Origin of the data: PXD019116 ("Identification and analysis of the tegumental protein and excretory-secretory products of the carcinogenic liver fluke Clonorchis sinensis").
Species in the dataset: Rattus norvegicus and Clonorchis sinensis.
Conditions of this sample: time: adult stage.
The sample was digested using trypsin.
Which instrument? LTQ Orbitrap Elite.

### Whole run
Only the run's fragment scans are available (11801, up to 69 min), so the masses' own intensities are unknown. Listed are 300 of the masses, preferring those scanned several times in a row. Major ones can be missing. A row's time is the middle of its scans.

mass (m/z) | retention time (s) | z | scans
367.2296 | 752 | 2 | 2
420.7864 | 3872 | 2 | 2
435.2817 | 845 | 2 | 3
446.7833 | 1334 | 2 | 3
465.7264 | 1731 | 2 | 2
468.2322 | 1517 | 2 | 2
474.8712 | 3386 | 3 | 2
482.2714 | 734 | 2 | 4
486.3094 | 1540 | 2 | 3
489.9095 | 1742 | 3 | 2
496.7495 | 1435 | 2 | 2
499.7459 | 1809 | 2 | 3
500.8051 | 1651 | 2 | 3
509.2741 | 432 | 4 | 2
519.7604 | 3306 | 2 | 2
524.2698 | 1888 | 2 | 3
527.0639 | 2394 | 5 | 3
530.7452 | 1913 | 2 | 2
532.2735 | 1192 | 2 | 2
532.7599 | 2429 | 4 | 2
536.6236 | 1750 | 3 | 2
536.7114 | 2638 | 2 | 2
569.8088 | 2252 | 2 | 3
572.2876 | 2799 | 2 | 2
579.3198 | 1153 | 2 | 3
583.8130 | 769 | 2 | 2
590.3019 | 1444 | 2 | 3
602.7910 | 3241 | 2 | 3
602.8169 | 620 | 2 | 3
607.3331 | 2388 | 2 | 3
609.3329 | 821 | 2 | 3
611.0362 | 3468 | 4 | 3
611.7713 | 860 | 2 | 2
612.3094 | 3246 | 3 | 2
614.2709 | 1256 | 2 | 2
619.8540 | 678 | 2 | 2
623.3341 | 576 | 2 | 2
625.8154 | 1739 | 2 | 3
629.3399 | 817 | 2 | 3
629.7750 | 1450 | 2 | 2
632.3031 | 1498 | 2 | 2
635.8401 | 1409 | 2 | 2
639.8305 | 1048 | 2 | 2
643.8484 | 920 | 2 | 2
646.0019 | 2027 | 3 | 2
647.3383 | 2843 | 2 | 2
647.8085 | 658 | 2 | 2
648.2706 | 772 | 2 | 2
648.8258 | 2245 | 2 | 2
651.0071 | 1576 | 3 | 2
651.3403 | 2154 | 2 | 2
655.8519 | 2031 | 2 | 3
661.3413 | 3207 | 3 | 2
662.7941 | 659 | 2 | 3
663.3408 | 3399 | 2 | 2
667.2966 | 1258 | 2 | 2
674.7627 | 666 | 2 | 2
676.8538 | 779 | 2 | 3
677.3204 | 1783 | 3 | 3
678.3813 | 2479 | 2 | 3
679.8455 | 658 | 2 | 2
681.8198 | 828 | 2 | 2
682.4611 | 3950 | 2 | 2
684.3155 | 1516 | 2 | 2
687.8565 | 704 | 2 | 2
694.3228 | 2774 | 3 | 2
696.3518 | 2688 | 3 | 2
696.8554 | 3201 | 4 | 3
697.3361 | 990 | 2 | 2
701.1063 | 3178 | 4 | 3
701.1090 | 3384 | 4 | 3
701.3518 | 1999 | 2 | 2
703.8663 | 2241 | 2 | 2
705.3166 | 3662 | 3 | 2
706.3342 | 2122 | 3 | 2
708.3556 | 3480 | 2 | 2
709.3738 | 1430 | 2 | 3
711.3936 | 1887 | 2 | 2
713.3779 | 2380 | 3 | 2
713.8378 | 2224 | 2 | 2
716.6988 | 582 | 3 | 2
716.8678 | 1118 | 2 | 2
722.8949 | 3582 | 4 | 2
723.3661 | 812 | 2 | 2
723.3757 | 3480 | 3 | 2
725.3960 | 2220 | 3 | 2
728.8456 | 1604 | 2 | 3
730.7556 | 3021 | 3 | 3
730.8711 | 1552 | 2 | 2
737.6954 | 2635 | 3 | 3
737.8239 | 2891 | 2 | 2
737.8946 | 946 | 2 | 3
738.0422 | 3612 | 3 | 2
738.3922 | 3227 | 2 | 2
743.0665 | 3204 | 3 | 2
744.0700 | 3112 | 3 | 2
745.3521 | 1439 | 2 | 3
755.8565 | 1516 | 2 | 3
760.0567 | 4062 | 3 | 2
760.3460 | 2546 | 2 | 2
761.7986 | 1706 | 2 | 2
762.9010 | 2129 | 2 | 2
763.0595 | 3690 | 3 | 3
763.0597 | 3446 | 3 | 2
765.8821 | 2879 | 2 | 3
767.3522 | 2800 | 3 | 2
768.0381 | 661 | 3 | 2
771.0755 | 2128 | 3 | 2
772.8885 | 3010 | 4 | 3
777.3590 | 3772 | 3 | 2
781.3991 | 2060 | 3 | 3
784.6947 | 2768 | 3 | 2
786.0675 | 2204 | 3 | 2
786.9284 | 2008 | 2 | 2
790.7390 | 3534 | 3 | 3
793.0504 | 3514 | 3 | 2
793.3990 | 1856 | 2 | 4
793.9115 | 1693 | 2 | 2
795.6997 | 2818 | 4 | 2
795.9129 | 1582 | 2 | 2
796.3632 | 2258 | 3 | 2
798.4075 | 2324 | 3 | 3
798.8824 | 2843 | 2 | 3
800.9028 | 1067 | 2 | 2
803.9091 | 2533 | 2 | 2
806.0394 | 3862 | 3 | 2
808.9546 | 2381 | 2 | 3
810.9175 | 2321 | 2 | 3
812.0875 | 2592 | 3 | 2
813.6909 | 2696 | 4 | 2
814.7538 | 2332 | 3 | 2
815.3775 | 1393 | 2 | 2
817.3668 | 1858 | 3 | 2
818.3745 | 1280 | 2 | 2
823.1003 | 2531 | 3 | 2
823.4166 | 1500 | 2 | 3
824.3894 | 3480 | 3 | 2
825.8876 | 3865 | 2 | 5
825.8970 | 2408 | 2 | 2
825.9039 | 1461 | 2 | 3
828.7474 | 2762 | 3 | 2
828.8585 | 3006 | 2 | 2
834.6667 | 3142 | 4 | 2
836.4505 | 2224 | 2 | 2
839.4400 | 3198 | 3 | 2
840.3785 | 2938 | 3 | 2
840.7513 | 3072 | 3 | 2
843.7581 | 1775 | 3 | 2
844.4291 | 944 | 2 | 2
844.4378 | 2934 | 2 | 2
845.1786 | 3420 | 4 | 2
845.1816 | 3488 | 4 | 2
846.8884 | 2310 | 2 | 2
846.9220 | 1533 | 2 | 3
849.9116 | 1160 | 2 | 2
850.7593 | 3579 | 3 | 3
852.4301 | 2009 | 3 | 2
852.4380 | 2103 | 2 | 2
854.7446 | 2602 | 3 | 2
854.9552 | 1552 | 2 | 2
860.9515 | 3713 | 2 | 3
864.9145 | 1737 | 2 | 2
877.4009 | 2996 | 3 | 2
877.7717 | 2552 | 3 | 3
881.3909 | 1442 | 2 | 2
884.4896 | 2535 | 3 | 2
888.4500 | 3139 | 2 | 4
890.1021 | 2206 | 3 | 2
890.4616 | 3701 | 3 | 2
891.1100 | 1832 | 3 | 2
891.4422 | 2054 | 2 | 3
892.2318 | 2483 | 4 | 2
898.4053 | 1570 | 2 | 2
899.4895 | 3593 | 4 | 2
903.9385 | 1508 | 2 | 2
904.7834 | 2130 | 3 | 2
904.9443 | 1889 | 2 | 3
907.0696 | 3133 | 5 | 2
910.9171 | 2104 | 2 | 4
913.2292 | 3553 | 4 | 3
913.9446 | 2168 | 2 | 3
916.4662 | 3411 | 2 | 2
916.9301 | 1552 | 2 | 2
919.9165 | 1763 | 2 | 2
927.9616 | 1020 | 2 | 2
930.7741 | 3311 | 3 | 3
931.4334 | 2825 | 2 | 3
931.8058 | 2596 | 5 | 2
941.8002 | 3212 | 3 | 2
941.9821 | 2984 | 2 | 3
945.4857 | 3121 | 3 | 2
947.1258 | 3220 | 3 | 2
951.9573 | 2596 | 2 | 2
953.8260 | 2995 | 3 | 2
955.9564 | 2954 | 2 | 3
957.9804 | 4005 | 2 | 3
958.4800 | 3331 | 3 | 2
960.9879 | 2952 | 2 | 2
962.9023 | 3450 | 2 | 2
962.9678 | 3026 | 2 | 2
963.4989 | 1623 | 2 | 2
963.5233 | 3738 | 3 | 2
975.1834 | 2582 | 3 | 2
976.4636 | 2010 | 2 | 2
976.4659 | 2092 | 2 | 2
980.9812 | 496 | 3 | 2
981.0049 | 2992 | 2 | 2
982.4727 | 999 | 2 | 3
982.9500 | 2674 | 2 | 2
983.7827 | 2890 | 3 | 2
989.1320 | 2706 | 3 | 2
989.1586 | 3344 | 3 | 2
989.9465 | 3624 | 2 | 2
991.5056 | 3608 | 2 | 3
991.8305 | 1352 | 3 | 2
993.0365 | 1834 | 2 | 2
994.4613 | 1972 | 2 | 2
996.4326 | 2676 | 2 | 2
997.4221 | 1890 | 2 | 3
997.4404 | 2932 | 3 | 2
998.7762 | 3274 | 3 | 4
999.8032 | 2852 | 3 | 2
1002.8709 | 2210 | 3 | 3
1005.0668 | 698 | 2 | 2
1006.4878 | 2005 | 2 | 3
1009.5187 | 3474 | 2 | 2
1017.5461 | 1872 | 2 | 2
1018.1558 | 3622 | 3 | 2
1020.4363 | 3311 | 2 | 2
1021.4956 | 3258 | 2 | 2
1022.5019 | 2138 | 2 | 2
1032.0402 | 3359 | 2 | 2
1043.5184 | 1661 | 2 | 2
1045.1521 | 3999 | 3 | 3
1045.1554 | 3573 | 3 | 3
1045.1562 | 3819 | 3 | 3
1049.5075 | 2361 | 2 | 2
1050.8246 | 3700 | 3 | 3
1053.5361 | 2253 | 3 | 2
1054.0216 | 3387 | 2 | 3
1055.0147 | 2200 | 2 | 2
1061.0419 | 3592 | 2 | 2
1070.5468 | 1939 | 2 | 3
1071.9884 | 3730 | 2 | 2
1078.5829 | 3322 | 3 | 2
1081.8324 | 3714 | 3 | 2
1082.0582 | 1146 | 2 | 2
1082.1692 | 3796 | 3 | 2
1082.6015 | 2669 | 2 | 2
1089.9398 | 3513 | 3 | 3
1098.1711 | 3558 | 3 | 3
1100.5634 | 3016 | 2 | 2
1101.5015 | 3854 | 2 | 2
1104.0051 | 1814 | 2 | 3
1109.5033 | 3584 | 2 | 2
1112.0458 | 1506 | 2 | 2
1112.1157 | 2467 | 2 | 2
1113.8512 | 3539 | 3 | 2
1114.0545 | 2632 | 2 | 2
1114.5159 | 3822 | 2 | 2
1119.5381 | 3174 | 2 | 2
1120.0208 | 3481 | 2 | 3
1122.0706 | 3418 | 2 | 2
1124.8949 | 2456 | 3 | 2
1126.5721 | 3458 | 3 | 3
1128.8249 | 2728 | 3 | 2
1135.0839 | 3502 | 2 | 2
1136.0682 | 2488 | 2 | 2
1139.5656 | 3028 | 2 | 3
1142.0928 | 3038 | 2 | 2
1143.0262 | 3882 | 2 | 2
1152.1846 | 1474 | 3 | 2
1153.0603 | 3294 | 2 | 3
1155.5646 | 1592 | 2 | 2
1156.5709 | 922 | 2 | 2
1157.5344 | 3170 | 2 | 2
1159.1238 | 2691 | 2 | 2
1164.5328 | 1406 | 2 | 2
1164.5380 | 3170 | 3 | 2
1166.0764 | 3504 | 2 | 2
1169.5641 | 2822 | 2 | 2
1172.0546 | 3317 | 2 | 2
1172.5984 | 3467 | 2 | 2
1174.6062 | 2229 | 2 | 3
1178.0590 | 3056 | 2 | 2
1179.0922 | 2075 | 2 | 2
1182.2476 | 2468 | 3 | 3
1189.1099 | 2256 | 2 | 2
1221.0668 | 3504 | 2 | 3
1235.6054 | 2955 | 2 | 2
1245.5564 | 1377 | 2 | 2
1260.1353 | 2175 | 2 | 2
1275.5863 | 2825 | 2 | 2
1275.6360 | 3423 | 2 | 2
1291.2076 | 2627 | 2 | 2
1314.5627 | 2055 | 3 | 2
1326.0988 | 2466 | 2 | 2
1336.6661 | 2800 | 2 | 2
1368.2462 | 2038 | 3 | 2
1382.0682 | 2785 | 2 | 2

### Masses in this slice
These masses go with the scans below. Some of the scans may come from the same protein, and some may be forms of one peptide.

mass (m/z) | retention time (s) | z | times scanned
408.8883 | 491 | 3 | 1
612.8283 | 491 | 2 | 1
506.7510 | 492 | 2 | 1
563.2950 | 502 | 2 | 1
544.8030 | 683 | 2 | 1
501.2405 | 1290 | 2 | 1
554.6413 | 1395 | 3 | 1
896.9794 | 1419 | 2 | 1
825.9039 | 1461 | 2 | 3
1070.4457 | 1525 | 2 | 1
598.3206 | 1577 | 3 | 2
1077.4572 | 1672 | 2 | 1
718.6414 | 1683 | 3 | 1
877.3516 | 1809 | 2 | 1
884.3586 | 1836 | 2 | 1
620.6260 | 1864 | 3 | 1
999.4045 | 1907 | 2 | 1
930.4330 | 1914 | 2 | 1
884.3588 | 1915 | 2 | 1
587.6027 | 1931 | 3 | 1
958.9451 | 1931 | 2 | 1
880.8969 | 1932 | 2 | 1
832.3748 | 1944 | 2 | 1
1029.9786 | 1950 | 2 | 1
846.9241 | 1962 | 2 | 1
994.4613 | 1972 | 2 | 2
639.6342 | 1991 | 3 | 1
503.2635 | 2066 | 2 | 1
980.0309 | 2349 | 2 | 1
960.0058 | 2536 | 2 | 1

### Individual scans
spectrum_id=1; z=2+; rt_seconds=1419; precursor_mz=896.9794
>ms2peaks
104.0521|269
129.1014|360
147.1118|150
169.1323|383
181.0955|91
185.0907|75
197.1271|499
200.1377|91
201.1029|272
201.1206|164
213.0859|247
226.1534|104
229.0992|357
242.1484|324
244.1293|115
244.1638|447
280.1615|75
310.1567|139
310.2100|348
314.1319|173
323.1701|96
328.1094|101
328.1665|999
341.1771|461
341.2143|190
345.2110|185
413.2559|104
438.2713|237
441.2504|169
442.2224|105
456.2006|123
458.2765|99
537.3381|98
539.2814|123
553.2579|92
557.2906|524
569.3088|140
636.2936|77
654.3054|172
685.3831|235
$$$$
Fragment ions:
ion	m/z
b3	328.1665
y5	557.2906
int. PV	197.1271
int. PDK	341.1771
y2	244.1638
int. PV-CO	169.1323
y1-H2O	129.1014
b2	229.0992
int. PVL	310.2100
int. LQ	242.1484
a2	201.1029
imm. M	104.0521
int. DP	213.0859
int. PVLQ	438.2713
y6	685.3831
int. VLQ	341.2143
y3	345.2110
int. PDT	314.1319
int. PDKPDT	654.3054
b4	441.2504
y1	147.1118
b5	569.3088
b3-H2O	310.1567
y5-H2O	539.2814
int. DK	244.1293
y4-H2O	442.2224
a4	413.2559
y2-H2O	226.1534
int. DPD	328.1094
int. PVLQV	537.3381
int. PDKPD	553.2579
int. DP-CO	185.0907
Proposed sequence: MPVLQVIDPDKPDTPK
Conf.: very strong
Also possible: none
Protein: Prostaglandin-H2 D-isomerase (CLF_113114, H2KVT7)

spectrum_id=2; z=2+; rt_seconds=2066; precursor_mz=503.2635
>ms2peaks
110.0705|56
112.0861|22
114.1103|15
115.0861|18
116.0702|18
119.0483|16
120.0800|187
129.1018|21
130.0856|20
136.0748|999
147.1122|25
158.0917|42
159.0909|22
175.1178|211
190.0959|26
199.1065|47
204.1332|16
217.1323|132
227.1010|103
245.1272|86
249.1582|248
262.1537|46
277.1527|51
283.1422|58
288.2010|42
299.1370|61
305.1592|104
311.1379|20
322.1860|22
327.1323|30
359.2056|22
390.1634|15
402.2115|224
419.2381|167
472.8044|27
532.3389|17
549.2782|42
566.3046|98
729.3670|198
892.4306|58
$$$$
Fragment ions:
ion	m/z
imm. Y	136.0748
a2	249.1582
y3-NH3	402.2115
y1	175.1178
y5	729.3670
imm. F	120.0800
y3	419.2381
int. FP-CO	217.1323
y2-NH3	305.1592
y4	566.3046
int. FP	245.1272
int. YY-CO	299.1370
y6	892.4306
int. YF-CO	283.1422
b2	277.1527
y1-NH3	158.0917
y4-NH3	549.2782
int. YY	327.1323
y2	322.1860
imm. R-NH3	112.0861
int. YF	311.1379
Proposed sequence: LYYFPFR
Conf.: very strong
Also possible: none
Protein: Prostaglandin-H2 D-isomerase (CLF_113114, H2KVT7)

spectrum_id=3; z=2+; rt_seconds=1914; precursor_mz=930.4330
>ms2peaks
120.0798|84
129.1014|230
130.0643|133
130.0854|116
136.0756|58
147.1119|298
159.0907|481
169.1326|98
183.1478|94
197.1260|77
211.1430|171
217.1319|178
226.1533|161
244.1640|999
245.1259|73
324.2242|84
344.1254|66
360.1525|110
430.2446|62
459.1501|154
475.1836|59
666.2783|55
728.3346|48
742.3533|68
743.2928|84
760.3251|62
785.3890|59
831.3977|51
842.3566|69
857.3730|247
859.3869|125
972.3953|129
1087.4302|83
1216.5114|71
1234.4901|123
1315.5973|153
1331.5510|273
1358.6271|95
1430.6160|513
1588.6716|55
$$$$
Fragment ions:
ion	m/z
y2	244.1640
b12	1430.6160
imm. W	159.0907
y1	147.1119
b14²⁺	857.3730
y1-H2O	129.1014
int. PF-CO	217.1319
int. IP	211.1430
y2-H2O	226.1533
int. PMDD	459.1501
b11	1315.5973
b7	859.3869
y1-NH3	130.0854
int. PFD	360.1525
a2	169.1326
int. IP-CO	183.1478
imm. F	120.0798
b2	197.1260
int. PF	245.1259
b7-NH3	842.3566
int. PMD	344.1254
int. PFDDER	760.3251
y3	430.2446
a7	831.3977
Proposed sequence: VPFDDERIPMDDWPK
Conf.: strong
Also possible: none
Protein: Prostaglandin-H2 D-isomerase (CLF_113114, H2KVT7)

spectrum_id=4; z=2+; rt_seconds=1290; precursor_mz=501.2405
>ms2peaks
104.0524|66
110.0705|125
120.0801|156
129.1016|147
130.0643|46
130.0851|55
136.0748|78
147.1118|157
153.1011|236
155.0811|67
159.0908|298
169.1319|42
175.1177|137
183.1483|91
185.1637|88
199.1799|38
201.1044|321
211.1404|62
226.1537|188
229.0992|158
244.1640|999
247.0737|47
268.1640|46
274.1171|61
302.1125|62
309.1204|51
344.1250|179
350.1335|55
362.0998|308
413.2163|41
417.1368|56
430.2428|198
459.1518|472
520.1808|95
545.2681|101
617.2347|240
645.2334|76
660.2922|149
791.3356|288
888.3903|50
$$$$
Relative to scan 3, this peptide measures about 858.38 Da lighter. The peaks in common include scan 3's y1, y2 and y3.
Fragment ions:
ion	m/z
y2	244.1640
int. PMDD	459.1518
int. PM-CO	201.1044
int. MDD	362.0998
imm. W	159.0908
y6	791.3356
y3	430.2428
y2-H2O	226.1537
int. PMD	344.1250
int. PM	229.0992
y1	147.1118
y5	660.2922
y1-H2O	129.1016
y4	545.2681
a2	183.1483
int. PMDDW	645.2334
imm. M	104.0524
b2	211.1404
int. DW	302.1125
int. DW-CO	274.1171
int. DDW	417.1368
y1-NH3	130.0851
y7	888.3903
int. MD	247.0737
y3-NH3	413.2163
Proposed sequence: IPMDDWPK
Conf.: very strong
Also possible: none
Protein: Prostaglandin-H2 D-isomerase (CLF_113114, H2KVT7)

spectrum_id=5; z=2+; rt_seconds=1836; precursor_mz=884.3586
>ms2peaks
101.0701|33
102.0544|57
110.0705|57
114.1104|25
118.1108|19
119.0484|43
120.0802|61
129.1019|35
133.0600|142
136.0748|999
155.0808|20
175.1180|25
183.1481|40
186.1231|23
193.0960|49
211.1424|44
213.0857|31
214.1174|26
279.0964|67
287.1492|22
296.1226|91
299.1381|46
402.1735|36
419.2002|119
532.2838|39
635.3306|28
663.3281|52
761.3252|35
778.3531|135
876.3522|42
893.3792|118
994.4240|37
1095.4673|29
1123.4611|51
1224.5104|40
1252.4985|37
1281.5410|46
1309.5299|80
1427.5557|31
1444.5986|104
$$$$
Fragment ions:
ion	m/z
imm. Y	136.0748
y1	133.0600
b6	778.3531
b3	419.2002
b7	893.3792
y2	296.1226
b11	1309.5299
y2-NH3	279.0964
imm. F	120.0802
imm. E	102.0544
b5	663.3281
b9	1123.4611
a11	1281.5410
b7-NH3	876.3522
a10	1224.5104
b4	532.2838
b10	1252.4985
b8	994.4240
b3-NH3	402.1735
b6-NH3	761.3252
a9	1095.4673
a5	635.3306
b2-NH3	287.1492
Proposed sequence: RFDLMDDTEEGYYN
Conf.: very strong
Also possible: none
Protein: Prostaglandin-H2 D-isomerase (CLF_113114, H2KVT7)

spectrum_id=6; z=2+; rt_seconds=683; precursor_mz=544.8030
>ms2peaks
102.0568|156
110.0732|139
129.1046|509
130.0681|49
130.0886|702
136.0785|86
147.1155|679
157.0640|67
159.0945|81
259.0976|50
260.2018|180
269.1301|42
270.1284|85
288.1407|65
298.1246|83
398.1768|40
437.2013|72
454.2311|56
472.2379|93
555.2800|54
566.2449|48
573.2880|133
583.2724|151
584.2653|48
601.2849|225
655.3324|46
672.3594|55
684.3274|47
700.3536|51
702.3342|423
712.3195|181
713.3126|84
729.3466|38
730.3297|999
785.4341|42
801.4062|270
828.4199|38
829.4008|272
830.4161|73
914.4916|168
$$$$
Fragment ions: none
Proposed sequence: no peptide assigned

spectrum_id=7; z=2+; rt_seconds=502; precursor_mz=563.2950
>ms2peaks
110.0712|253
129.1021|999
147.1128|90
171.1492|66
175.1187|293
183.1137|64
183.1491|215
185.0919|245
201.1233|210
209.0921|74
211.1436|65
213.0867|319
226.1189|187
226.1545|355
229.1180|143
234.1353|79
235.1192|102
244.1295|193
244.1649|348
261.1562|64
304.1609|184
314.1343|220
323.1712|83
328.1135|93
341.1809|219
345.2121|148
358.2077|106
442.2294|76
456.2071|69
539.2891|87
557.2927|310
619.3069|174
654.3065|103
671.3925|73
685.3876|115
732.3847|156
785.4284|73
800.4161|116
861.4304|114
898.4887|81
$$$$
Relative to scan 1, this peptide measures about 667.37 Da lighter. Shared peaks include that scan's y1, y2, y3, y5 and y6.
Fragment ions:
ion	m/z
y1-H2O	129.1021
y2-H2O	226.1545
y2	244.1649
y5	557.2927
int. PDT	314.1343
int. PDK	341.1809
a2	201.1233
y3	345.2121
b2	229.1180
y7	800.4161
y6	685.3876
int. PDKPDT	654.3065
int. DPD	328.1135
y1	147.1128
y4-H2O	442.2294
int. DPDK	456.2071
Proposed sequence: IDPDKPDTPK
Conf.: very strong
Also possible: none
Protein: Prostaglandin-H2 D-isomerase (CLF_113114, H2KVT7)

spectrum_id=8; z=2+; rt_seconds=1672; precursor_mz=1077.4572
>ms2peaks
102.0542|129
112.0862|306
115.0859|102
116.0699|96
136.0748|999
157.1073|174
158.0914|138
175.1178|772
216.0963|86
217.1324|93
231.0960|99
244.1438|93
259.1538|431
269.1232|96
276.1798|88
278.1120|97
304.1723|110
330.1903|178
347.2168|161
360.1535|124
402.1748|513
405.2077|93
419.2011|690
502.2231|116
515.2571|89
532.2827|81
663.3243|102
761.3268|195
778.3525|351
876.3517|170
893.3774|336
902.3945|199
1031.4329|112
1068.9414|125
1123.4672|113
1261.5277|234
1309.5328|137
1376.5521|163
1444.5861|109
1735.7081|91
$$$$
Compared with scan 5, this peptide measures about 386.20 Da heavier. The peaks in common include that scan's b3, b4, b5, b6, b7, b9 and b11.
Fragment ions:
ion	m/z
imm. Y	136.0748
y1	175.1178
b3	419.2011
b3-NH3	402.1748
b6	778.3525
b7	893.3774
imm. R-NH3	112.0862
y10	1261.5277
y7	902.3945
b6-NH3	761.3268
y1-H2O	157.1073
b7-NH3	876.3517
y11	1376.5521
y1-NH3	158.0914
b11	1309.5328
imm. E	102.0542
parent-NH3²⁺	1068.9414
y4-NH3	502.2231
b9	1123.4672
y8	1031.4329
b2	304.1723
b5	663.3243
int. TE	231.0960
int. YN	278.1120
y3	405.2077
y14	1735.7081
b4-NH3	515.2571
a2	276.1798
int. NT	216.0963
b4	532.2827
Proposed sequence: RFDLMDDTEEGYYNTER
Conf.: very strong
Also possible: none
Protein: Prostaglandin-H2 D-isomerase (CLF_113114, H2KVT7)

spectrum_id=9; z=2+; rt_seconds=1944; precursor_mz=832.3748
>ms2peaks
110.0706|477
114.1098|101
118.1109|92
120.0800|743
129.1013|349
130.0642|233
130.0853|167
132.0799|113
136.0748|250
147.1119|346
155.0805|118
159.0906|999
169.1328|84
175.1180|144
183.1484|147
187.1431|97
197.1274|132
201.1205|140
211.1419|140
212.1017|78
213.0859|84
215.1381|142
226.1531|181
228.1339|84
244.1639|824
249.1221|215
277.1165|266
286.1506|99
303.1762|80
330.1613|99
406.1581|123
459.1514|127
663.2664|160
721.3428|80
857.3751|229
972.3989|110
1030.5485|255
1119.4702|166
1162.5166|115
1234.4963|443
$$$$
Relative to scan 3, this peptide measures about 196.12 Da lighter. Shared peaks include that scan's y1 and y2. Shifted by that mass: scan 3's b7 to 663.2664 (b5 here), b11 to 1119.4702 (b9 here), b12 to 1234.4963 (b10 here).
Fragment ions:
ion	m/z
imm. W	159.0906
y2	244.1639
imm. F	120.0800
b10	1234.4963
y1-H2O	129.1013
y1	147.1119
y2-H2O	226.1531
y1-NH3	130.0853
b9	1119.4702
b5	663.2664
int. IP-CO	183.1484
int. IP	211.1419
int. PMDD	459.1514
int. ER	286.1506
Proposed sequence: FDDERIPMDDWPK
Conf.: strong
Also possible: none
Protein: Prostaglandin-H2 D-isomerase (CLF_113114, H2KVT7)

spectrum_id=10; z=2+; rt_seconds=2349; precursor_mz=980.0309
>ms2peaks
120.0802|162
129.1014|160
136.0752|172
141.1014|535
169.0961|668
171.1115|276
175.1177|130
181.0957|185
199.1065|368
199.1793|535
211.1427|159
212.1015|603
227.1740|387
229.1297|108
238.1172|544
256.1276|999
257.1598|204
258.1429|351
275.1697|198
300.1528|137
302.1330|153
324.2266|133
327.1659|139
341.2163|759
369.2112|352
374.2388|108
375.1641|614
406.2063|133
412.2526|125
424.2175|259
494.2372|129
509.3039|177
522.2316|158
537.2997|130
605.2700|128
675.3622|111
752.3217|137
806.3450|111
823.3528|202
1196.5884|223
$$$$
Fragment ions:
ion	m/z
int. PTG	256.1276
int. PNY	375.1641
int. PTG-H2O	238.1172
a2	199.1793
b2	227.1740
int. PTGI	369.2112
y2-NH3	258.1429
int. PAPTG	424.2175
y10	1196.5884
y2-H2O	257.1598
y2	275.1697
imm. Y	136.0752
imm. F	120.0802
y1-H2O	129.1014
int. PNYF	522.2316
int. TEA	302.1330
int. APTG	327.1659
int. PNYFTE	752.3217
int. EAV	300.1528
b3	324.2266
int. PAPTGI	537.2997
y6	675.3622
y3	374.2388
Proposed sequence: LLPAPTGIPNYFTEAVQK
Conf.: strong
Also possible: none
Protein: Transgelin (CLF_103269, H2KQ58)

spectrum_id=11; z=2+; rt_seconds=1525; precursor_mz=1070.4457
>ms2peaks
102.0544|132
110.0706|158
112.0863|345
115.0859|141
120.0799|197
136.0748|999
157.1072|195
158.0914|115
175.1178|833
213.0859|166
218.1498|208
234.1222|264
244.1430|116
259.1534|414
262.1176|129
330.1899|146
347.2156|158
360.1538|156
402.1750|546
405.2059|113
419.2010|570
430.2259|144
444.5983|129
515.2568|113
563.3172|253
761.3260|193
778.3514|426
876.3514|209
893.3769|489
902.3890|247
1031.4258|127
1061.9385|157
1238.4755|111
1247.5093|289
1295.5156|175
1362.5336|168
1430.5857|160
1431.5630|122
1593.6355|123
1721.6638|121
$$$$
Fragment ions:
ion	m/z
imm. Y	136.0748
y1	175.1178
b3	419.2010
b3-NH3	402.1750
b7	893.3769
b6	778.3514
imm. R-NH3	112.0863
y10	1247.5093
y7	902.3890
b7-NH3	876.3514
imm. F	120.0799
y1-H2O	157.1072
b6-NH3	761.3260
b11	1295.5156
y11	1362.5336
parent-NH3²⁺	1061.9385
int. DLM	360.1538
imm. E	102.0544
y8	1031.4258
y14	1721.6638
y1-NH3	158.0914
y3	405.2059
b4-NH3	515.2568
b10	1238.4755
Proposed sequence: RFDLMDDSEEGYYNTER
Conf.: very strong
Also possible: none
Protein: a variant or close relative of Prostaglandin-H2 D-isomerase (CLF_113114, H2KVT7)

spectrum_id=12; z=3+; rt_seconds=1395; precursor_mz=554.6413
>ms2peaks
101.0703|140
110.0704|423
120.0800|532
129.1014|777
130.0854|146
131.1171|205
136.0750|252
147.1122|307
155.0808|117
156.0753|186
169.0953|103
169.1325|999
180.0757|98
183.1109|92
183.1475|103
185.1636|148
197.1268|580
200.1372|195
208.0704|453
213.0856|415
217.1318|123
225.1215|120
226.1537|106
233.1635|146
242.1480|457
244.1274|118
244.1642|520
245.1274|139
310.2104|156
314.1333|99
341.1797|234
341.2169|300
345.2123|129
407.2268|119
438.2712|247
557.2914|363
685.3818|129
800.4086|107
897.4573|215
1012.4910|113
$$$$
Relative to scan 1, this peptide measures about 131.04 Da lighter. Recurring here: that scan's y1, y2, y3, y5 and y6. Moved by the same mass: that scan's b3 to 197.1268 (b2 here), b4 to 310.2104 (b3 here), b5 to 438.2712 (b4 here).
Fragment ions:
ion	m/z
a2	169.1325
y1-H2O	129.1014
b2	197.1268
y2	244.1642
y5	557.2914
y1	147.1122
int. VLQ	341.2169
b4	438.2712
int. PDK	341.1797
y8	897.4573
b3	310.2104
y1-NH3	130.0854
imm. Q	101.0703
y3	345.2123
y6	685.3818
y9	1012.4910
y7	800.4086
y2-H2O	226.1537
int. PDT	314.1333
Proposed sequence: PVLQVIDPDKPDTPK
Conf.: very strong
Also possible: none
Protein: Prostaglandin-H2 D-isomerase (CLF_113114, H2KVT7)

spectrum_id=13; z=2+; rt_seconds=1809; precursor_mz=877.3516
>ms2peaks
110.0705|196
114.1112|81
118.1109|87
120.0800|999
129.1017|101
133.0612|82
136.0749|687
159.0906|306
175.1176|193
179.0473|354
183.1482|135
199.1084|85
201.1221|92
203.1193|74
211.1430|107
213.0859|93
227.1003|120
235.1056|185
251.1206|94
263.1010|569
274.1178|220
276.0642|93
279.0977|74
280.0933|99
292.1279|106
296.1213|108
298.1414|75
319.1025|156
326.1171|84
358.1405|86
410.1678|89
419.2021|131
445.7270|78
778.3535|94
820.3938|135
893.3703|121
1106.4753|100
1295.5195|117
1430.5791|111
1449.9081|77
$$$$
Relative to scan 11, this peptide measures about 386.19 Da lighter. The peaks in common include that scan's b3, b6, b7 and b11.
Fragment ions:
ion	m/z
imm. F	120.0800
imm. Y	136.0749
b3	419.2021
b7	893.3703
b11	1295.5195
y2	296.1213
b6	778.3535
y1	133.0612
y2-NH3	279.0977
Proposed sequence: RFDLMDDSEEGYYN
Conf.: strong
Also possible: none
Protein: a variant or close relative of Prostaglandin-H2 D-isomerase (CLF_113114, H2KVT7)

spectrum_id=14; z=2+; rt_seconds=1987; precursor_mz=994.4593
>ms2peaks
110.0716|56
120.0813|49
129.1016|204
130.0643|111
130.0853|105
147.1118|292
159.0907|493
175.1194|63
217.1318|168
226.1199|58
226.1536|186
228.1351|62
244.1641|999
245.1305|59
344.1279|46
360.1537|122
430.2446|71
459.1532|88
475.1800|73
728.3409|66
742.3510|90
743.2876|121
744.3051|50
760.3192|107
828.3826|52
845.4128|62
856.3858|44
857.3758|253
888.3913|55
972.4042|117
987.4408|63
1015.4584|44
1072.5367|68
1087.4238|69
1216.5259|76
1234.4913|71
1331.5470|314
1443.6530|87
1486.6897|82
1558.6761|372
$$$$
Compared with scan 3, the neutral mass is about 128.05 Da heavier. The peaks in common include scan 3's y1, y2 and y3. Shifted by that mass: scan 3's b7 to 987.4408 (b9 here), b11 to 1443.6530 (b13 here), b12 to 1558.6761 (b14 here).
Fragment ions:
ion	m/z
y2	244.1641
imm. W	159.0907
b14	1558.6761
y1	147.1118
y1-H2O	129.1016
y2-H2O	226.1536
int. PFD	360.1537
int. PFDDER	760.3192
y1-NH3	130.0853
int. PMDD	459.1532
b13	1443.6530
int. PFDD	475.1800
y3	430.2446
b9	987.4408
b3	228.1351
y7	888.3913
imm. F	120.0813
int. PMD	344.1279
Proposed sequence: AGVPFDDERIPMDDWPK
Conf.: strong
Also possible: none
Protein: Prostaglandin-H2 D-isomerase (CLF_113114, H2KVT7)

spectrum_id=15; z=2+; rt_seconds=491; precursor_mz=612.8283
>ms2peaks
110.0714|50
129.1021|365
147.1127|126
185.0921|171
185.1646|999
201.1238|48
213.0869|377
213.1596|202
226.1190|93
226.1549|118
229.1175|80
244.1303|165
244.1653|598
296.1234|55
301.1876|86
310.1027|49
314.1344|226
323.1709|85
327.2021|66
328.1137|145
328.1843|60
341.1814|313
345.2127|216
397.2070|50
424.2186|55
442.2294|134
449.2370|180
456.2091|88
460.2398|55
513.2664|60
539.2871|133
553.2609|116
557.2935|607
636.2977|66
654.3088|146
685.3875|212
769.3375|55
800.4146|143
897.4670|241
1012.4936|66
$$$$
Compared with scan 7, the neutral mass is about 99.07 Da heavier. Recurring here: scan 7's y1, y2, y3, y5, y6 and y7. Shifted by that mass: scan 7's b2 to 328.1843 (b3 here).
Fragment ions:
ion	m/z
a2	185.1646
y5	557.2935
y2	244.1653
int. DP	213.0869
y1-H2O	129.1021
int. PDK	341.1814
y8	897.4670
int. PDT	314.1344
y3	345.2127
y6	685.3875
b2	213.1596
y8²⁺	449.2370
int. DP-CO	185.0921
int. DK	244.1303
int. PDKPDT	654.3088
int. DPD	328.1137
y7	800.4146
y4-H2O	442.2294
y5-H2O	539.2871
y1	147.1127
y2-H2O	226.1549
int. PDKPD	553.2609
int. DPDK	456.2091
int. ID	229.1175
y3-H2O	327.2021
y9	1012.4936
b3	328.1843
int. PDT-H2O	296.1234
y4	460.2398
int. ID-CO	201.1238
Proposed sequence: VIDPDKPDTPK
Conf.: very strong
Also possible: none
Protein: Prostaglandin-H2 D-isomerase (CLF_113114, H2KVT7)

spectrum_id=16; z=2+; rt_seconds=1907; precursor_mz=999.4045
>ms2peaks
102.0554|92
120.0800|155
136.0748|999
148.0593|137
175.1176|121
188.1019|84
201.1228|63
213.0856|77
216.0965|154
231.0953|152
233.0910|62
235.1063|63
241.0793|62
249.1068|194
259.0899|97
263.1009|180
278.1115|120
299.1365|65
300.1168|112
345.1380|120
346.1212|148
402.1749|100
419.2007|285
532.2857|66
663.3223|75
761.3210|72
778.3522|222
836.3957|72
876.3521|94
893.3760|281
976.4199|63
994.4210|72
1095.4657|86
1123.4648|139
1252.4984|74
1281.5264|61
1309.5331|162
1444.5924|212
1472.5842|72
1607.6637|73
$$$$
Compared with scan 8, the neutral mass is about 156.11 Da lighter. The peaks in common include scan 8's b3, b4, b5, b6, b7, b9 and b11. Moved by the same mass: that scan's y3 to 249.1068 (y2 here).
Fragment ions:
ion	m/z
imm. Y	136.0748
b3	419.2007
b7	893.3760
b6	778.3522
a12	1444.5924
y2	249.1068
int. FD	263.1009
b11	1309.5331
imm. F	120.0800
int. NT	216.0965
y2-H2O	231.0953
y3-NH3	346.1212
b9	1123.4648
y1	148.0593
int. YN	278.1115
y3-H2O	345.1380
b3-NH3	402.1749
int. EE	259.0899
b7-NH3	876.3521
imm. E	102.0554
a9	1095.4657
int. NT-CO	188.1019
b5	663.3223
b10	1252.4984
b6-NH3	761.3210
b8	994.4210
b12	1472.5842
b4	532.2857
b8-H2O	976.4199
int. FD-CO	235.1063
int. EE-H2O	241.0793
a11	1281.5264
Proposed sequence: RFDLMDDTEEGYYNTE
Conf.: very strong
Also possible: none
Protein: Prostaglandin-H2 D-isomerase (CLF_113114, H2KVT7)

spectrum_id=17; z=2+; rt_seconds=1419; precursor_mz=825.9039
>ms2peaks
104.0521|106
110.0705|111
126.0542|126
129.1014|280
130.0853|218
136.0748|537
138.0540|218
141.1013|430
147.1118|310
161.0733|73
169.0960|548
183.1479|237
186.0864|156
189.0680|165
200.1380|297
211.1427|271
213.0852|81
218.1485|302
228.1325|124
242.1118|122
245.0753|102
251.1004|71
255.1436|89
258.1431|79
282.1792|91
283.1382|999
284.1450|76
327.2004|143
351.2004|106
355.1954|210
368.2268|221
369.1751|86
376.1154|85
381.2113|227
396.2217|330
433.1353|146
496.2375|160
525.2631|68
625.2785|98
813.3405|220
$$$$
Fragment ions:
ion	m/z
int. PAN	283.1382
imm. Y	136.0748
b4	396.2217
y1	147.1118
y2	218.1485
y2-H2O	200.1380
y1-H2O	129.1014
b2	211.1427
a2	183.1479
y3	381.2113
a4	368.2268
y7	813.3405
y1-NH3	130.0853
y4	496.2375
int. GMED	433.1353
imm. M	104.0521
y5	625.2785
b3	282.1792
int. MED	376.1154
int. TVG	258.1431
int. PANIE	525.2631
Proposed sequence: IPANIETVGMEDYAK
Conf.: very strong
Also possible: none
Protein: Transgelin (CLF_103269, H2KQ58)

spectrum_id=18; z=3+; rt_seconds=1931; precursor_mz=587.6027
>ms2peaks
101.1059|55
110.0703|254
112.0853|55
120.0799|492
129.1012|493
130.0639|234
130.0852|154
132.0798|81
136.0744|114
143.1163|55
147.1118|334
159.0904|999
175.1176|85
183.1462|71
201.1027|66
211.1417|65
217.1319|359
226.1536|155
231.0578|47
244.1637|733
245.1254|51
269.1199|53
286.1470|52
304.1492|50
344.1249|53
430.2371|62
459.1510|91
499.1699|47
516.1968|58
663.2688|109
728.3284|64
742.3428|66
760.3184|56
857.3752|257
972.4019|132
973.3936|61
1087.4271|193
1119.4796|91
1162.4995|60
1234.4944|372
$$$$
Compared with scan 9, this peptide measures about 97.05 Da heavier. Shared peaks include scan 9's y1 and y2. Moved by the same mass: that scan's b5 to 760.3184 (b6 here).
Fragment ions:
ion	m/z
imm. W	159.0904
y2	244.1637
y1-H2O	129.1012
imm. F	120.0799
a2	217.1319
y1	147.1118
y2-H2O	226.1536
y1-NH3	130.0852
int. PMDD	459.1510
int. IP-CO	183.1462
int. IP	211.1417
y3	430.2371
int. DDER	516.1968
b6	760.3184
imm. R-NH3	112.0853
imm. K	101.1059
int. PMD	344.1249
int. ER	286.1470
b2	245.1254
int. DD	231.0578
Proposed sequence: PFDDERIPMDDWPK
Conf.: strong
Also possible: none
Protein: Prostaglandin-H2 D-isomerase (CLF_113114, H2KVT7)

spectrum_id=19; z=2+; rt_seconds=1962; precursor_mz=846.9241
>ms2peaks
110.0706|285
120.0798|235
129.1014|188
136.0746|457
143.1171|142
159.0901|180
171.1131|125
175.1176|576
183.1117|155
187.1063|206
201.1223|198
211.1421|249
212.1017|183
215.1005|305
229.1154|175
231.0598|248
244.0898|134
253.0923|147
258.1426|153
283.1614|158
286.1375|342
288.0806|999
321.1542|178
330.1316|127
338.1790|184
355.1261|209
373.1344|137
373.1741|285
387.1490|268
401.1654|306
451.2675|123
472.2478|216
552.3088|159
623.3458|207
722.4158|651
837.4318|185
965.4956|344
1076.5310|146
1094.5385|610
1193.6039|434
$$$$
Fragment ions:
ion	m/z
int. DDG	288.0806
y6	722.4158
y9	1094.5385
y1	175.1176
imm. Y	136.0746
y10	1193.6039
y8	965.4956
int. DGL	286.1375
int. DDGL	401.1654
b2	215.1005
b4	387.1490
int. DD	231.0598
y5	623.3458
a2	187.1063
int. VE-CO	201.1223
y7	837.4318
y2	338.1790
y2-NH3	321.1542
int. VE	229.1154
y4	552.3088
y9-H2O	1076.5310
int. GL-CO	143.1171
int. EQD	373.1344
int. QD	244.0898
int. GL	171.1131
y3	451.2675
Proposed sequence: VDDGLVEQDVATLYR
Conf.: very strong
Also possible: none
Protein: Annexin A7 (CLF_102249, H2KPM6)

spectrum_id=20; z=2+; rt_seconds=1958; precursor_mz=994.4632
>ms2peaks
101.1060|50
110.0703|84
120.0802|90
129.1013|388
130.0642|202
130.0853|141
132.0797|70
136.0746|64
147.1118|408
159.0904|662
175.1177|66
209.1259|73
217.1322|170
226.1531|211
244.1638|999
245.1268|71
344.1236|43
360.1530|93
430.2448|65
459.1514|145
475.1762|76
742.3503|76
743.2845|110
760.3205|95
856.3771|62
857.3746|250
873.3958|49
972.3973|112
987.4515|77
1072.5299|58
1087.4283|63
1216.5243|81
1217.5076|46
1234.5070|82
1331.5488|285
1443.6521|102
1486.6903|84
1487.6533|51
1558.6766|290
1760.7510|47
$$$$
Same precursor as scan 14 and at about the same time. Recurring here: that scan's b9, b13, b14, y1, y2 and y3.
Fragment ions:
ion	m/z
y2	244.1638
imm. W	159.0904
y1	147.1118
y1-H2O	129.1013
b14	1558.6766
y2-H2O	226.1531
int. PF-CO	217.1322
int. PMDD	459.1514
y1-NH3	130.0853
b13	1443.6521
int. PFDDER	760.3205
int. PFD	360.1530
imm. F	120.0802
b9	987.4515
int. PF	245.1268
y3	430.2448
imm. K	101.1060
int. PMD	344.1236
Proposed sequence: AGVPFDDERIPMDDWPK
Conf.: strong
Also possible: none
Protein: Prostaglandin-H2 D-isomerase (CLF_113114, H2KVT7)

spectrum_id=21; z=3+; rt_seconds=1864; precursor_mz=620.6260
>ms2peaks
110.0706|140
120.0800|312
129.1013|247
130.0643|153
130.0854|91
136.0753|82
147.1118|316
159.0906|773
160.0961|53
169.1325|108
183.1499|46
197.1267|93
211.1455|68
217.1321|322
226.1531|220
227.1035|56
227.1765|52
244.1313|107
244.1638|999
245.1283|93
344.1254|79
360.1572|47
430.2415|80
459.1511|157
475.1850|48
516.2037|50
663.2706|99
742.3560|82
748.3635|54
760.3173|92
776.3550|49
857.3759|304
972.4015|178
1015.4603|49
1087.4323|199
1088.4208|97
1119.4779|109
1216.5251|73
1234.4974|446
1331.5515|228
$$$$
The same neutral mass as scan 3, in a different charge state. The peaks in common include that scan's b2, b14²⁺, y1, y2 and y3.
Fragment ions:
ion	m/z
y2	244.1638
imm. W	159.0906
int. PF-CO	217.1321
y1	147.1118
imm. F	120.0800
b14²⁺	857.3759
y1-H2O	129.1013
y2-H2O	226.1531
int. PMDD	459.1511
a2	169.1325
b2	197.1267
int. PF	245.1283
int. PFDDER	760.3173
y1-NH3	130.0854
y3	430.2415
int. PMD	344.1254
imm. W+i	160.0961
int. DDER	516.2037
Proposed sequence: VPFDDERIPMDDWPK
Conf.: strong
Also possible: none
Protein: Prostaglandin-H2 D-isomerase (CLF_113114, H2KVT7)

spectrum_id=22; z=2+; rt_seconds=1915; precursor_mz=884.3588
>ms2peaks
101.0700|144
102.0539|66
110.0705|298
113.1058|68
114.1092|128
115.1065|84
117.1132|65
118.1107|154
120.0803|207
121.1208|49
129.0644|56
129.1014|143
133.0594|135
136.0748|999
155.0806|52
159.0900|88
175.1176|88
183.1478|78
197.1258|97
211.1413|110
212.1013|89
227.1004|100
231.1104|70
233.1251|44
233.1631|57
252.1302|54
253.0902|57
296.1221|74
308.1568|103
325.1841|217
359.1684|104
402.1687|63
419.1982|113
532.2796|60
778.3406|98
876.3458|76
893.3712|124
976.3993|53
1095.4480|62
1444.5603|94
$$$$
Same precursor as scan 5. The peaks in common include scan 5's b3, b4, b6, b7, y1 and y2.
Fragment ions:
ion	m/z
imm. Y	136.0748
imm. F	120.0803
y1	133.0594
b7	893.3712
b3	419.1982
b6	778.3406
b7-NH3	876.3458
y2	296.1221
imm. E	102.0539
b3-NH3	402.1687
b4	532.2796
b8-H2O	976.3993
Proposed sequence: RFDLMDDTEEGYYN
Conf.: strong
Also possible: none
Protein: Prostaglandin-H2 D-isomerase (CLF_113114, H2KVT7)

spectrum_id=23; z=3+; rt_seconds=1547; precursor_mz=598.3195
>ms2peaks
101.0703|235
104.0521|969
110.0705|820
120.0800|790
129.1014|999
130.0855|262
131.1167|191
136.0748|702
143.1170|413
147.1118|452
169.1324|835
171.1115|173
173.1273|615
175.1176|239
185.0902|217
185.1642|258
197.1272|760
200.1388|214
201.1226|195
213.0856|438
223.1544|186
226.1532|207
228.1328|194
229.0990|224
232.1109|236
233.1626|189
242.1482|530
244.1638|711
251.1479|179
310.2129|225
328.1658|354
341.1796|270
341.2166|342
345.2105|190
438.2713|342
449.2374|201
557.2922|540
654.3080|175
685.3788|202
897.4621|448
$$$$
The same neutral mass as scan 1, at another charge, but 2 min later. The peaks in common include scan 1's b2, b3, y1, y2, y3, y5 and y6.
Fragment ions:
ion	m/z
y1-H2O	129.1014
imm. M	104.0521
y2	244.1638
y5	557.2922
y1	147.1118
y8	897.4621
b3	328.1658
int. VLQ	341.2166
int. PVLQ	438.2713
int. PDK	341.1796
y1-NH3	130.0855
imm. Q	101.0703
int. PVL	310.2129
b2	229.0990
y2-H2O	226.1532
y6	685.3788
y8²⁺	449.2374
y3	345.2105
int. PDKPDT	654.3080
Proposed sequence: MPVLQVIDPDKPDTPK
Conf.: very strong
Also possible: none
Protein: Prostaglandin-H2 D-isomerase (CLF_113114, H2KVT7)

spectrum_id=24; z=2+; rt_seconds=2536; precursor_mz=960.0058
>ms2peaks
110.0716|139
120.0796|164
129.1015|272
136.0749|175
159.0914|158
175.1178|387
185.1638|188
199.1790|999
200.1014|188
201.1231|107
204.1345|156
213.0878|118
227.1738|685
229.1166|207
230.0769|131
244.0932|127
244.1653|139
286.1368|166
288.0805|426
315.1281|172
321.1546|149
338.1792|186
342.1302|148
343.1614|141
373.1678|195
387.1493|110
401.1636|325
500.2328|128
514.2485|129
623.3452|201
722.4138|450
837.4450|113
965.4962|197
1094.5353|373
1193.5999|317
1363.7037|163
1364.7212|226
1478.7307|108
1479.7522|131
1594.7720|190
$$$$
Against scan 19, the neutral mass is about 226.16 Da heavier. Shared peaks include scan 19's y1, y2, y5, y6, y7, y8, y9 and y10.
Fragment ions:
ion	m/z
a2	199.1790
b2	227.1738
y6	722.4138
int. DDG	288.0805
y1	175.1178
y9	1094.5353
int. DDGL	401.1636
y10	1193.5999
int. VE	229.1166
y5	623.3452
y8	965.4962
y2	338.1792
imm. Y	136.0749
int. DGL	286.1368
y12	1363.7037
y2-NH3	321.1546
y7	837.4450
int. VDDG	387.1493
y13	1478.7307
int. VE-CO	201.1231
Proposed sequence: LLVDDGLVEQDVATLYR
Conf.: very strong
Also possible: none
Protein: Annexin A7 (CLF_102249, H2KPM6)

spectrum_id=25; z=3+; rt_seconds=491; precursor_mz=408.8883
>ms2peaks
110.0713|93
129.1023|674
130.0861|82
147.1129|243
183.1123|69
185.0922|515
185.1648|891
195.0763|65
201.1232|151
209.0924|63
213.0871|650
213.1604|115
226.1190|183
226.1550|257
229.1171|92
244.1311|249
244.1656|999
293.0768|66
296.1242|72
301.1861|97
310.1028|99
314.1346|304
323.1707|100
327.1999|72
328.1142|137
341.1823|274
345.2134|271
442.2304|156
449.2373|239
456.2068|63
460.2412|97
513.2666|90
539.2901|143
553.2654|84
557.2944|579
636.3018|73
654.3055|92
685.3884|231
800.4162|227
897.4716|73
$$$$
Same neutral mass as scan 15, at another charge and at about the same time. Recurring here: that scan's y2, y3, y4, y5, y6, y7, y8 and y8²⁺.
Fragment ions:
ion	m/z
y2	244.1656
a2	185.1648
y1-H2O	129.1023
int. DP	213.0871
y5	557.2944
int. DP-CO	185.0922
int. PDT	314.1346
int. PDK	341.1823
y3	345.2134
y2-H2O	226.1550
int. DK	244.1311
y1	147.1129
y8²⁺	449.2373
y6	685.3884
y7	800.4162
y4-H2O	442.2304
int. ID-CO	201.1232
int. DPD	328.1142
b2	213.1604
y4	460.2412
int. PDKPDT	654.3055
int. ID	229.1171
int. PDKPD	553.2654
y1-NH3	130.0861
y8	897.4716
y3-H2O	327.1999
int. PDT-H2O	296.1242
int. DPDK	456.2068
Proposed sequence: VIDPDKPDTPK
Conf.: very strong
Also possible: none
Protein: Prostaglandin-H2 D-isomerase (CLF_113114, H2KVT7)

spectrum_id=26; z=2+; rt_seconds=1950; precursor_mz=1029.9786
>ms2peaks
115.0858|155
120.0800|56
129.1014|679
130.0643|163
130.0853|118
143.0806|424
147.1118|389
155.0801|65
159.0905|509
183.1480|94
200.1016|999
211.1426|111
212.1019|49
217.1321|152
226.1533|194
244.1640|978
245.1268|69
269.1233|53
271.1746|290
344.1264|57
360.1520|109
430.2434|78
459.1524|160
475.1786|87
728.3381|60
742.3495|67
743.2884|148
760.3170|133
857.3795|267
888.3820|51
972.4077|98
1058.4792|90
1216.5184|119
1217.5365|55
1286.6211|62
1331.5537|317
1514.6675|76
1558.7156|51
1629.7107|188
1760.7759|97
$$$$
Against scan 20, this peptide measures about 71.03 Da heavier. The peaks in common include that scan's y1, y2 and y3. Shifted by that mass: that scan's b9 to 1058.4792 (b10 here), b13 to 1514.6675 (b14 here), b14 to 1629.7107 (b15 here).
Fragment ions:
ion	m/z
b3	200.1016
y2	244.1640
y1-H2O	129.1014
imm. W	159.0905
b2	143.0806
y1	147.1118
y2-H2O	226.1533
b15	1629.7107
int. PMDD	459.1524
a2	115.0858
int. PF-CO	217.1321
int. PFDDER	760.3170
y1-NH3	130.0853
int. IP	211.1426
int. PFD	360.1520
y14	1760.7759
int. IP-CO	183.1480
b10	1058.4792
int. PFDD	475.1786
y3	430.2434
b14	1514.6675
int. PF	245.1268
y10	1286.6211
int. PMD	344.1264
imm. F	120.0800
y7	888.3820
Proposed sequence: AAGVPFDDERIPMDDWPK
Conf.: very strong
Also possible: none
Protein: Prostaglandin-H2 D-isomerase (CLF_113114, H2KVT7)

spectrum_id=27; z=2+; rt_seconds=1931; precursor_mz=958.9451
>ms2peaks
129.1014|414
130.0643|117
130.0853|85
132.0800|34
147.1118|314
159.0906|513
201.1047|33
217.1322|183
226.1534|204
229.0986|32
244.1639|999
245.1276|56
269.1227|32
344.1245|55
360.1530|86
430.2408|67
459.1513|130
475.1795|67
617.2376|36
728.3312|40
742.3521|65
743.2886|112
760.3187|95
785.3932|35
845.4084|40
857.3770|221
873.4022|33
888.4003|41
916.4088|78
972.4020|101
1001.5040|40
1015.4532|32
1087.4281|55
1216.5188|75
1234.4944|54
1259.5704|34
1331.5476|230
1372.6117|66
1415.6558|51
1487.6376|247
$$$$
Against scan 21, the neutral mass is about 57.02 Da heavier. Shared peaks include scan 21's y1, y2 and y3.
Fragment ions:
ion	m/z
y2	244.1639
imm. W	159.0906
a2	129.1014
y1	147.1118
b13	1487.6376
a3	226.1534
int. PF-CO	217.1322
int. PMDD	459.1513
int. PFDDER	760.3187
int. PFD	360.1530
y1-NH3	130.0853
b8	916.4088
int. PFDD	475.1795
y3	430.2408
b12	1372.6117
int. PF	245.1276
int. PMD	344.1245
int. PM-CO	201.1047
int. PM	229.0986
Proposed sequence: GVPFDDERIPMDDWPK
Conf.: strong
Also possible: none
Protein: Prostaglandin-H2 D-isomerase (CLF_113114, H2KVT7)

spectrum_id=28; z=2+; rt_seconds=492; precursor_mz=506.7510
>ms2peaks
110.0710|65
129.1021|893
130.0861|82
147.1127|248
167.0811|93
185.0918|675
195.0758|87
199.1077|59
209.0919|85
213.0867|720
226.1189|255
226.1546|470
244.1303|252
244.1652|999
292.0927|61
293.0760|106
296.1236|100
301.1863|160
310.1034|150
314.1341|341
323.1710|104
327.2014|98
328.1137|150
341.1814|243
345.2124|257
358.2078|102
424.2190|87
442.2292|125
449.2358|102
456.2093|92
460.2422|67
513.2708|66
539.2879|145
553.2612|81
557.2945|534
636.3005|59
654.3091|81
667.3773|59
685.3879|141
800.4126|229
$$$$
Compared with scan 7, the neutral mass is about 113.09 Da lighter. Shared peaks include scan 7's y1, y2, y3, y5, y6 and y7.
Fragment ions:
ion	m/z
y2	244.1652
y1-H2O	129.1021
b2	213.0867
a2	185.0918
y5	557.2945
y2-H2O	226.1546
int. PDT	314.1341
y3	345.2124
int. DK	244.1303
y1	147.1127
int. PDK	341.1814
y7	800.4126
b3-H2O	310.1034
b3	328.1137
y6	685.3879
y4-H2O	442.2292
y8²⁺	449.2358
int. PDT-H2O	296.1236
y3-H2O	327.2014
b4	456.2093
b2-H2O	195.0758
y1-NH3	130.0861
b5	553.2612
int. PDKPDT	654.3091
y4	460.2422
y6-H2O	667.3773
int. TP	199.1077
Proposed sequence: DPDKPDTPK
Conf.: very strong
Also possible: none
Protein: Prostaglandin-H2 D-isomerase (CLF_113114, H2KVT7)

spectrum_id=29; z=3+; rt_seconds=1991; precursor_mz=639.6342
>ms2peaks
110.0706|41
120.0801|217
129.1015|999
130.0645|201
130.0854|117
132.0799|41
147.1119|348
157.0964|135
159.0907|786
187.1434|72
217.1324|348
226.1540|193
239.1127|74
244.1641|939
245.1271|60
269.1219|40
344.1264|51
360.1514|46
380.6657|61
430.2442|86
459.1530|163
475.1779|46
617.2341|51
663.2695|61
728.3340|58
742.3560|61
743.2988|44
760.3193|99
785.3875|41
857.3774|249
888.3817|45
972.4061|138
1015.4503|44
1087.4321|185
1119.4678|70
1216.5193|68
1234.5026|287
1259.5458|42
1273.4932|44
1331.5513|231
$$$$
Same neutral mass as scan 27, in a different charge state. Shared peaks include that scan's y1, y2 and y3.
Fragment ions:
ion	m/z
a2	129.1015
y2	244.1641
imm. W	159.0907
int. PF-CO	217.1324
y1	147.1119
imm. F	120.0801
a3	226.1540
int. PMDD	459.1530
b2	157.0964
y1-NH3	130.0854
b7	760.3193
y3	430.2442
int. PF	245.1271
int. PMD	344.1264
int. PFD	360.1514
int. PFDD	475.1779
y7	888.3817
Proposed sequence: GVPFDDERIPMDDWPK
Conf.: strong
Also possible: none
Protein: Prostaglandin-H2 D-isomerase (CLF_113114, H2KVT7)

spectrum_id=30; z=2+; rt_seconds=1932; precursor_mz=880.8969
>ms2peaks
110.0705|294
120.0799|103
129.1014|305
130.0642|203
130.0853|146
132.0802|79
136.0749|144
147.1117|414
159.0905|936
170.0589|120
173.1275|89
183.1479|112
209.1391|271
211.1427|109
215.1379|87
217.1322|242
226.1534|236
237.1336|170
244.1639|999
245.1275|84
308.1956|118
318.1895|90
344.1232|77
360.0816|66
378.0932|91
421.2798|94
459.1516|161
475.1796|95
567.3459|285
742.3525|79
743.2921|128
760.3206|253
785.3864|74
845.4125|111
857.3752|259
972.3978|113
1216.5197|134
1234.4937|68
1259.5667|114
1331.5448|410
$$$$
The same neutral mass as scan 18, in a different charge state and at about the same time. Shared peaks include that scan's b2, b6, y1 and y2.
Fragment ions:
ion	m/z
y2	244.1639
imm. W	159.0905
y1	147.1117
b11	1331.5448
y1-H2O	129.1014
b6	760.3206
a2	217.1322
y2-H2O	226.1534
int. PMDD	459.1516
y1-NH3	130.0853
b10	1216.5197
b6-NH3	743.2921
int. IP-CO	183.1479
int. IP	211.1427
imm. F	120.0799
b4	475.1796
b2	245.1275
int. PMD	344.1232
Proposed sequence: PFDDERIPMDDWPK
Conf.: very strong
Also possible: none
Protein: Prostaglandin-H2 D-isomerase (CLF_113114, H2KVT7)

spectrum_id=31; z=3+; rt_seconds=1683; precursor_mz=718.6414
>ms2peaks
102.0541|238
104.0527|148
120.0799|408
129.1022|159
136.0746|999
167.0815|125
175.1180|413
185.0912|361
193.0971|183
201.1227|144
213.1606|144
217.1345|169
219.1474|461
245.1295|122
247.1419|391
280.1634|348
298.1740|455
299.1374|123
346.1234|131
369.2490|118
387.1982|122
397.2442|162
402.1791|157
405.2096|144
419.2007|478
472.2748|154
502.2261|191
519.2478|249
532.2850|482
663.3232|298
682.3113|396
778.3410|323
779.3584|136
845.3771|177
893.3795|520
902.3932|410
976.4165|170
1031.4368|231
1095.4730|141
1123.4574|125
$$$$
The same neutral mass as scan 8, in a different charge state and at about the same time. Shared peaks include that scan's b4, b5, b7, b9, y1, y3, y7 and y8.
Fragment ions:
ion	m/z
imm. Y	136.0746
b7	893.3795
b4	532.2850
b3	419.2007
y1	175.1180
y7	902.3932
imm. F	120.0799
y5	682.3113
b5	663.3232
y4	519.2478
imm. E	102.0541
y8	1031.4368
y4-NH3	502.2261
y6	845.3771
b8-H2O	976.4165
int. LM-CO	217.1345
b3-NH3	402.1791
imm. M	104.0527
y3	405.2096
a9	1095.4730
int. DTE	346.1234
b9	1123.4574
y3-H2O	387.1982
int. LM	245.1295
Proposed sequence: RFDLMDDTEEGYYNTER
Conf.: very strong
Also possible: none
Protein: Prostaglandin-H2 D-isomerase (CLF_113114, H2KVT7)

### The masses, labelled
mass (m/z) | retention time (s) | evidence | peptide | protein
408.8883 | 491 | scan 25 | VIDPDKPDTPK | Prostaglandin-H2 D-isomerase (H2KVT7)
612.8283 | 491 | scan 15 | VIDPDKPDTPK | Prostaglandin-H2 D-isomerase (H2KVT7)
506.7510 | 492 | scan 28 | DPDKPDTPK | Prostaglandin-H2 D-isomerase (H2KVT7)
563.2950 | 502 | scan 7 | IDPDKPDTPK | Prostaglandin-H2 D-isomerase (H2KVT7)
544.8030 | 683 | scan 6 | no label | -
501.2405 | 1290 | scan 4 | IPMDDWPK | Prostaglandin-H2 D-isomerase (H2KVT7)
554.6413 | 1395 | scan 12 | PVLQVIDPDKPDTPK | Prostaglandin-H2 D-isomerase (H2KVT7)
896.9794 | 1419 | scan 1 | MPVLQVIDPDKPDTPK | Prostaglandin-H2 D-isomerase (H2KVT7)
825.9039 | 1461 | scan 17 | IPANIETVGMEDYAK | Transgelin (H2KQ58)
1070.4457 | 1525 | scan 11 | RFDLMDDSEEGYYNTER | a variant or close relative of Prostaglandin-H2 D-isomerase (H2KVT7)
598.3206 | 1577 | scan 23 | MPVLQVIDPDKPDTPK | Prostaglandin-H2 D-isomerase (H2KVT7)
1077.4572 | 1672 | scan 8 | RFDLMDDTEEGYYNTER | Prostaglandin-H2 D-isomerase (H2KVT7)
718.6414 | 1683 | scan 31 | RFDLMDDTEEGYYNTER | Prostaglandin-H2 D-isomerase (H2KVT7)
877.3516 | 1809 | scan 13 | RFDLMDDSEEGYYN | a variant or close relative of Prostaglandin-H2 D-isomerase (H2KVT7)
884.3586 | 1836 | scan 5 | RFDLMDDTEEGYYN | Prostaglandin-H2 D-isomerase (H2KVT7)
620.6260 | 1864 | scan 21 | VPFDDERIPMDDWPK | Prostaglandin-H2 D-isomerase (H2KVT7)
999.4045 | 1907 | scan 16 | RFDLMDDTEEGYYNTE | Prostaglandin-H2 D-isomerase (H2KVT7)
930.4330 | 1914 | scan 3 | VPFDDERIPMDDWPK | Prostaglandin-H2 D-isomerase (H2KVT7)
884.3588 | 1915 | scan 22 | RFDLMDDTEEGYYN | Prostaglandin-H2 D-isomerase (H2KVT7)
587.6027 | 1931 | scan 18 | PFDDERIPMDDWPK | Prostaglandin-H2 D-isomerase (H2KVT7)
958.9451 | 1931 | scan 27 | GVPFDDERIPMDDWPK | Prostaglandin-H2 D-isomerase (H2KVT7)
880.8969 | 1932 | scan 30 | PFDDERIPMDDWPK | Prostaglandin-H2 D-isomerase (H2KVT7)
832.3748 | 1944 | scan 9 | FDDERIPMDDWPK | Prostaglandin-H2 D-isomerase (H2KVT7)
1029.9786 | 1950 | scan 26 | AAGVPFDDERIPMDDWPK | Prostaglandin-H2 D-isomerase (H2KVT7)
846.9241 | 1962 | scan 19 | VDDGLVEQDVATLYR | Annexin A7 (H2KPM6)
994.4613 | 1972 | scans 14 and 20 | AGVPFDDERIPMDDWPK | Prostaglandin-H2 D-isomerase (H2KVT7)
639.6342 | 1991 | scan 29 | GVPFDDERIPMDDWPK | Prostaglandin-H2 D-isomerase (H2KVT7)
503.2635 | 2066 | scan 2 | LYYFPFR | Prostaglandin-H2 D-isomerase (H2KVT7)
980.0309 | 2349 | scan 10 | LLPAPTGIPNYFTEAVQK | Transgelin (H2KQ58)
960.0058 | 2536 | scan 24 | LLVDDGLVEQDVATLYR | Annexin A7 (H2KPM6)

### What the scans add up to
- Scans 1, 2, 3, 4, 5, 7, 8, 9, 11, 12, 13, 14, 15, 16, 18, 20, 21, 22, 23, 25, 26, 27, 28, 29, 30 and 31: 18 peptides of Prostaglandin-H2 D-isomerase (CLF_113114, H2KVT7) or of its close relatives.
- Scans 10 and 17: 2 peptides of Transgelin (CLF_103269, H2KQ58). These scans cover residues 38-70 of its 222 residues.
- Scans 19 and 24: 2 peptides of Annexin A7 (CLF_102249, H2KPM6). These scans cover residues 187-203 of its 342 residues.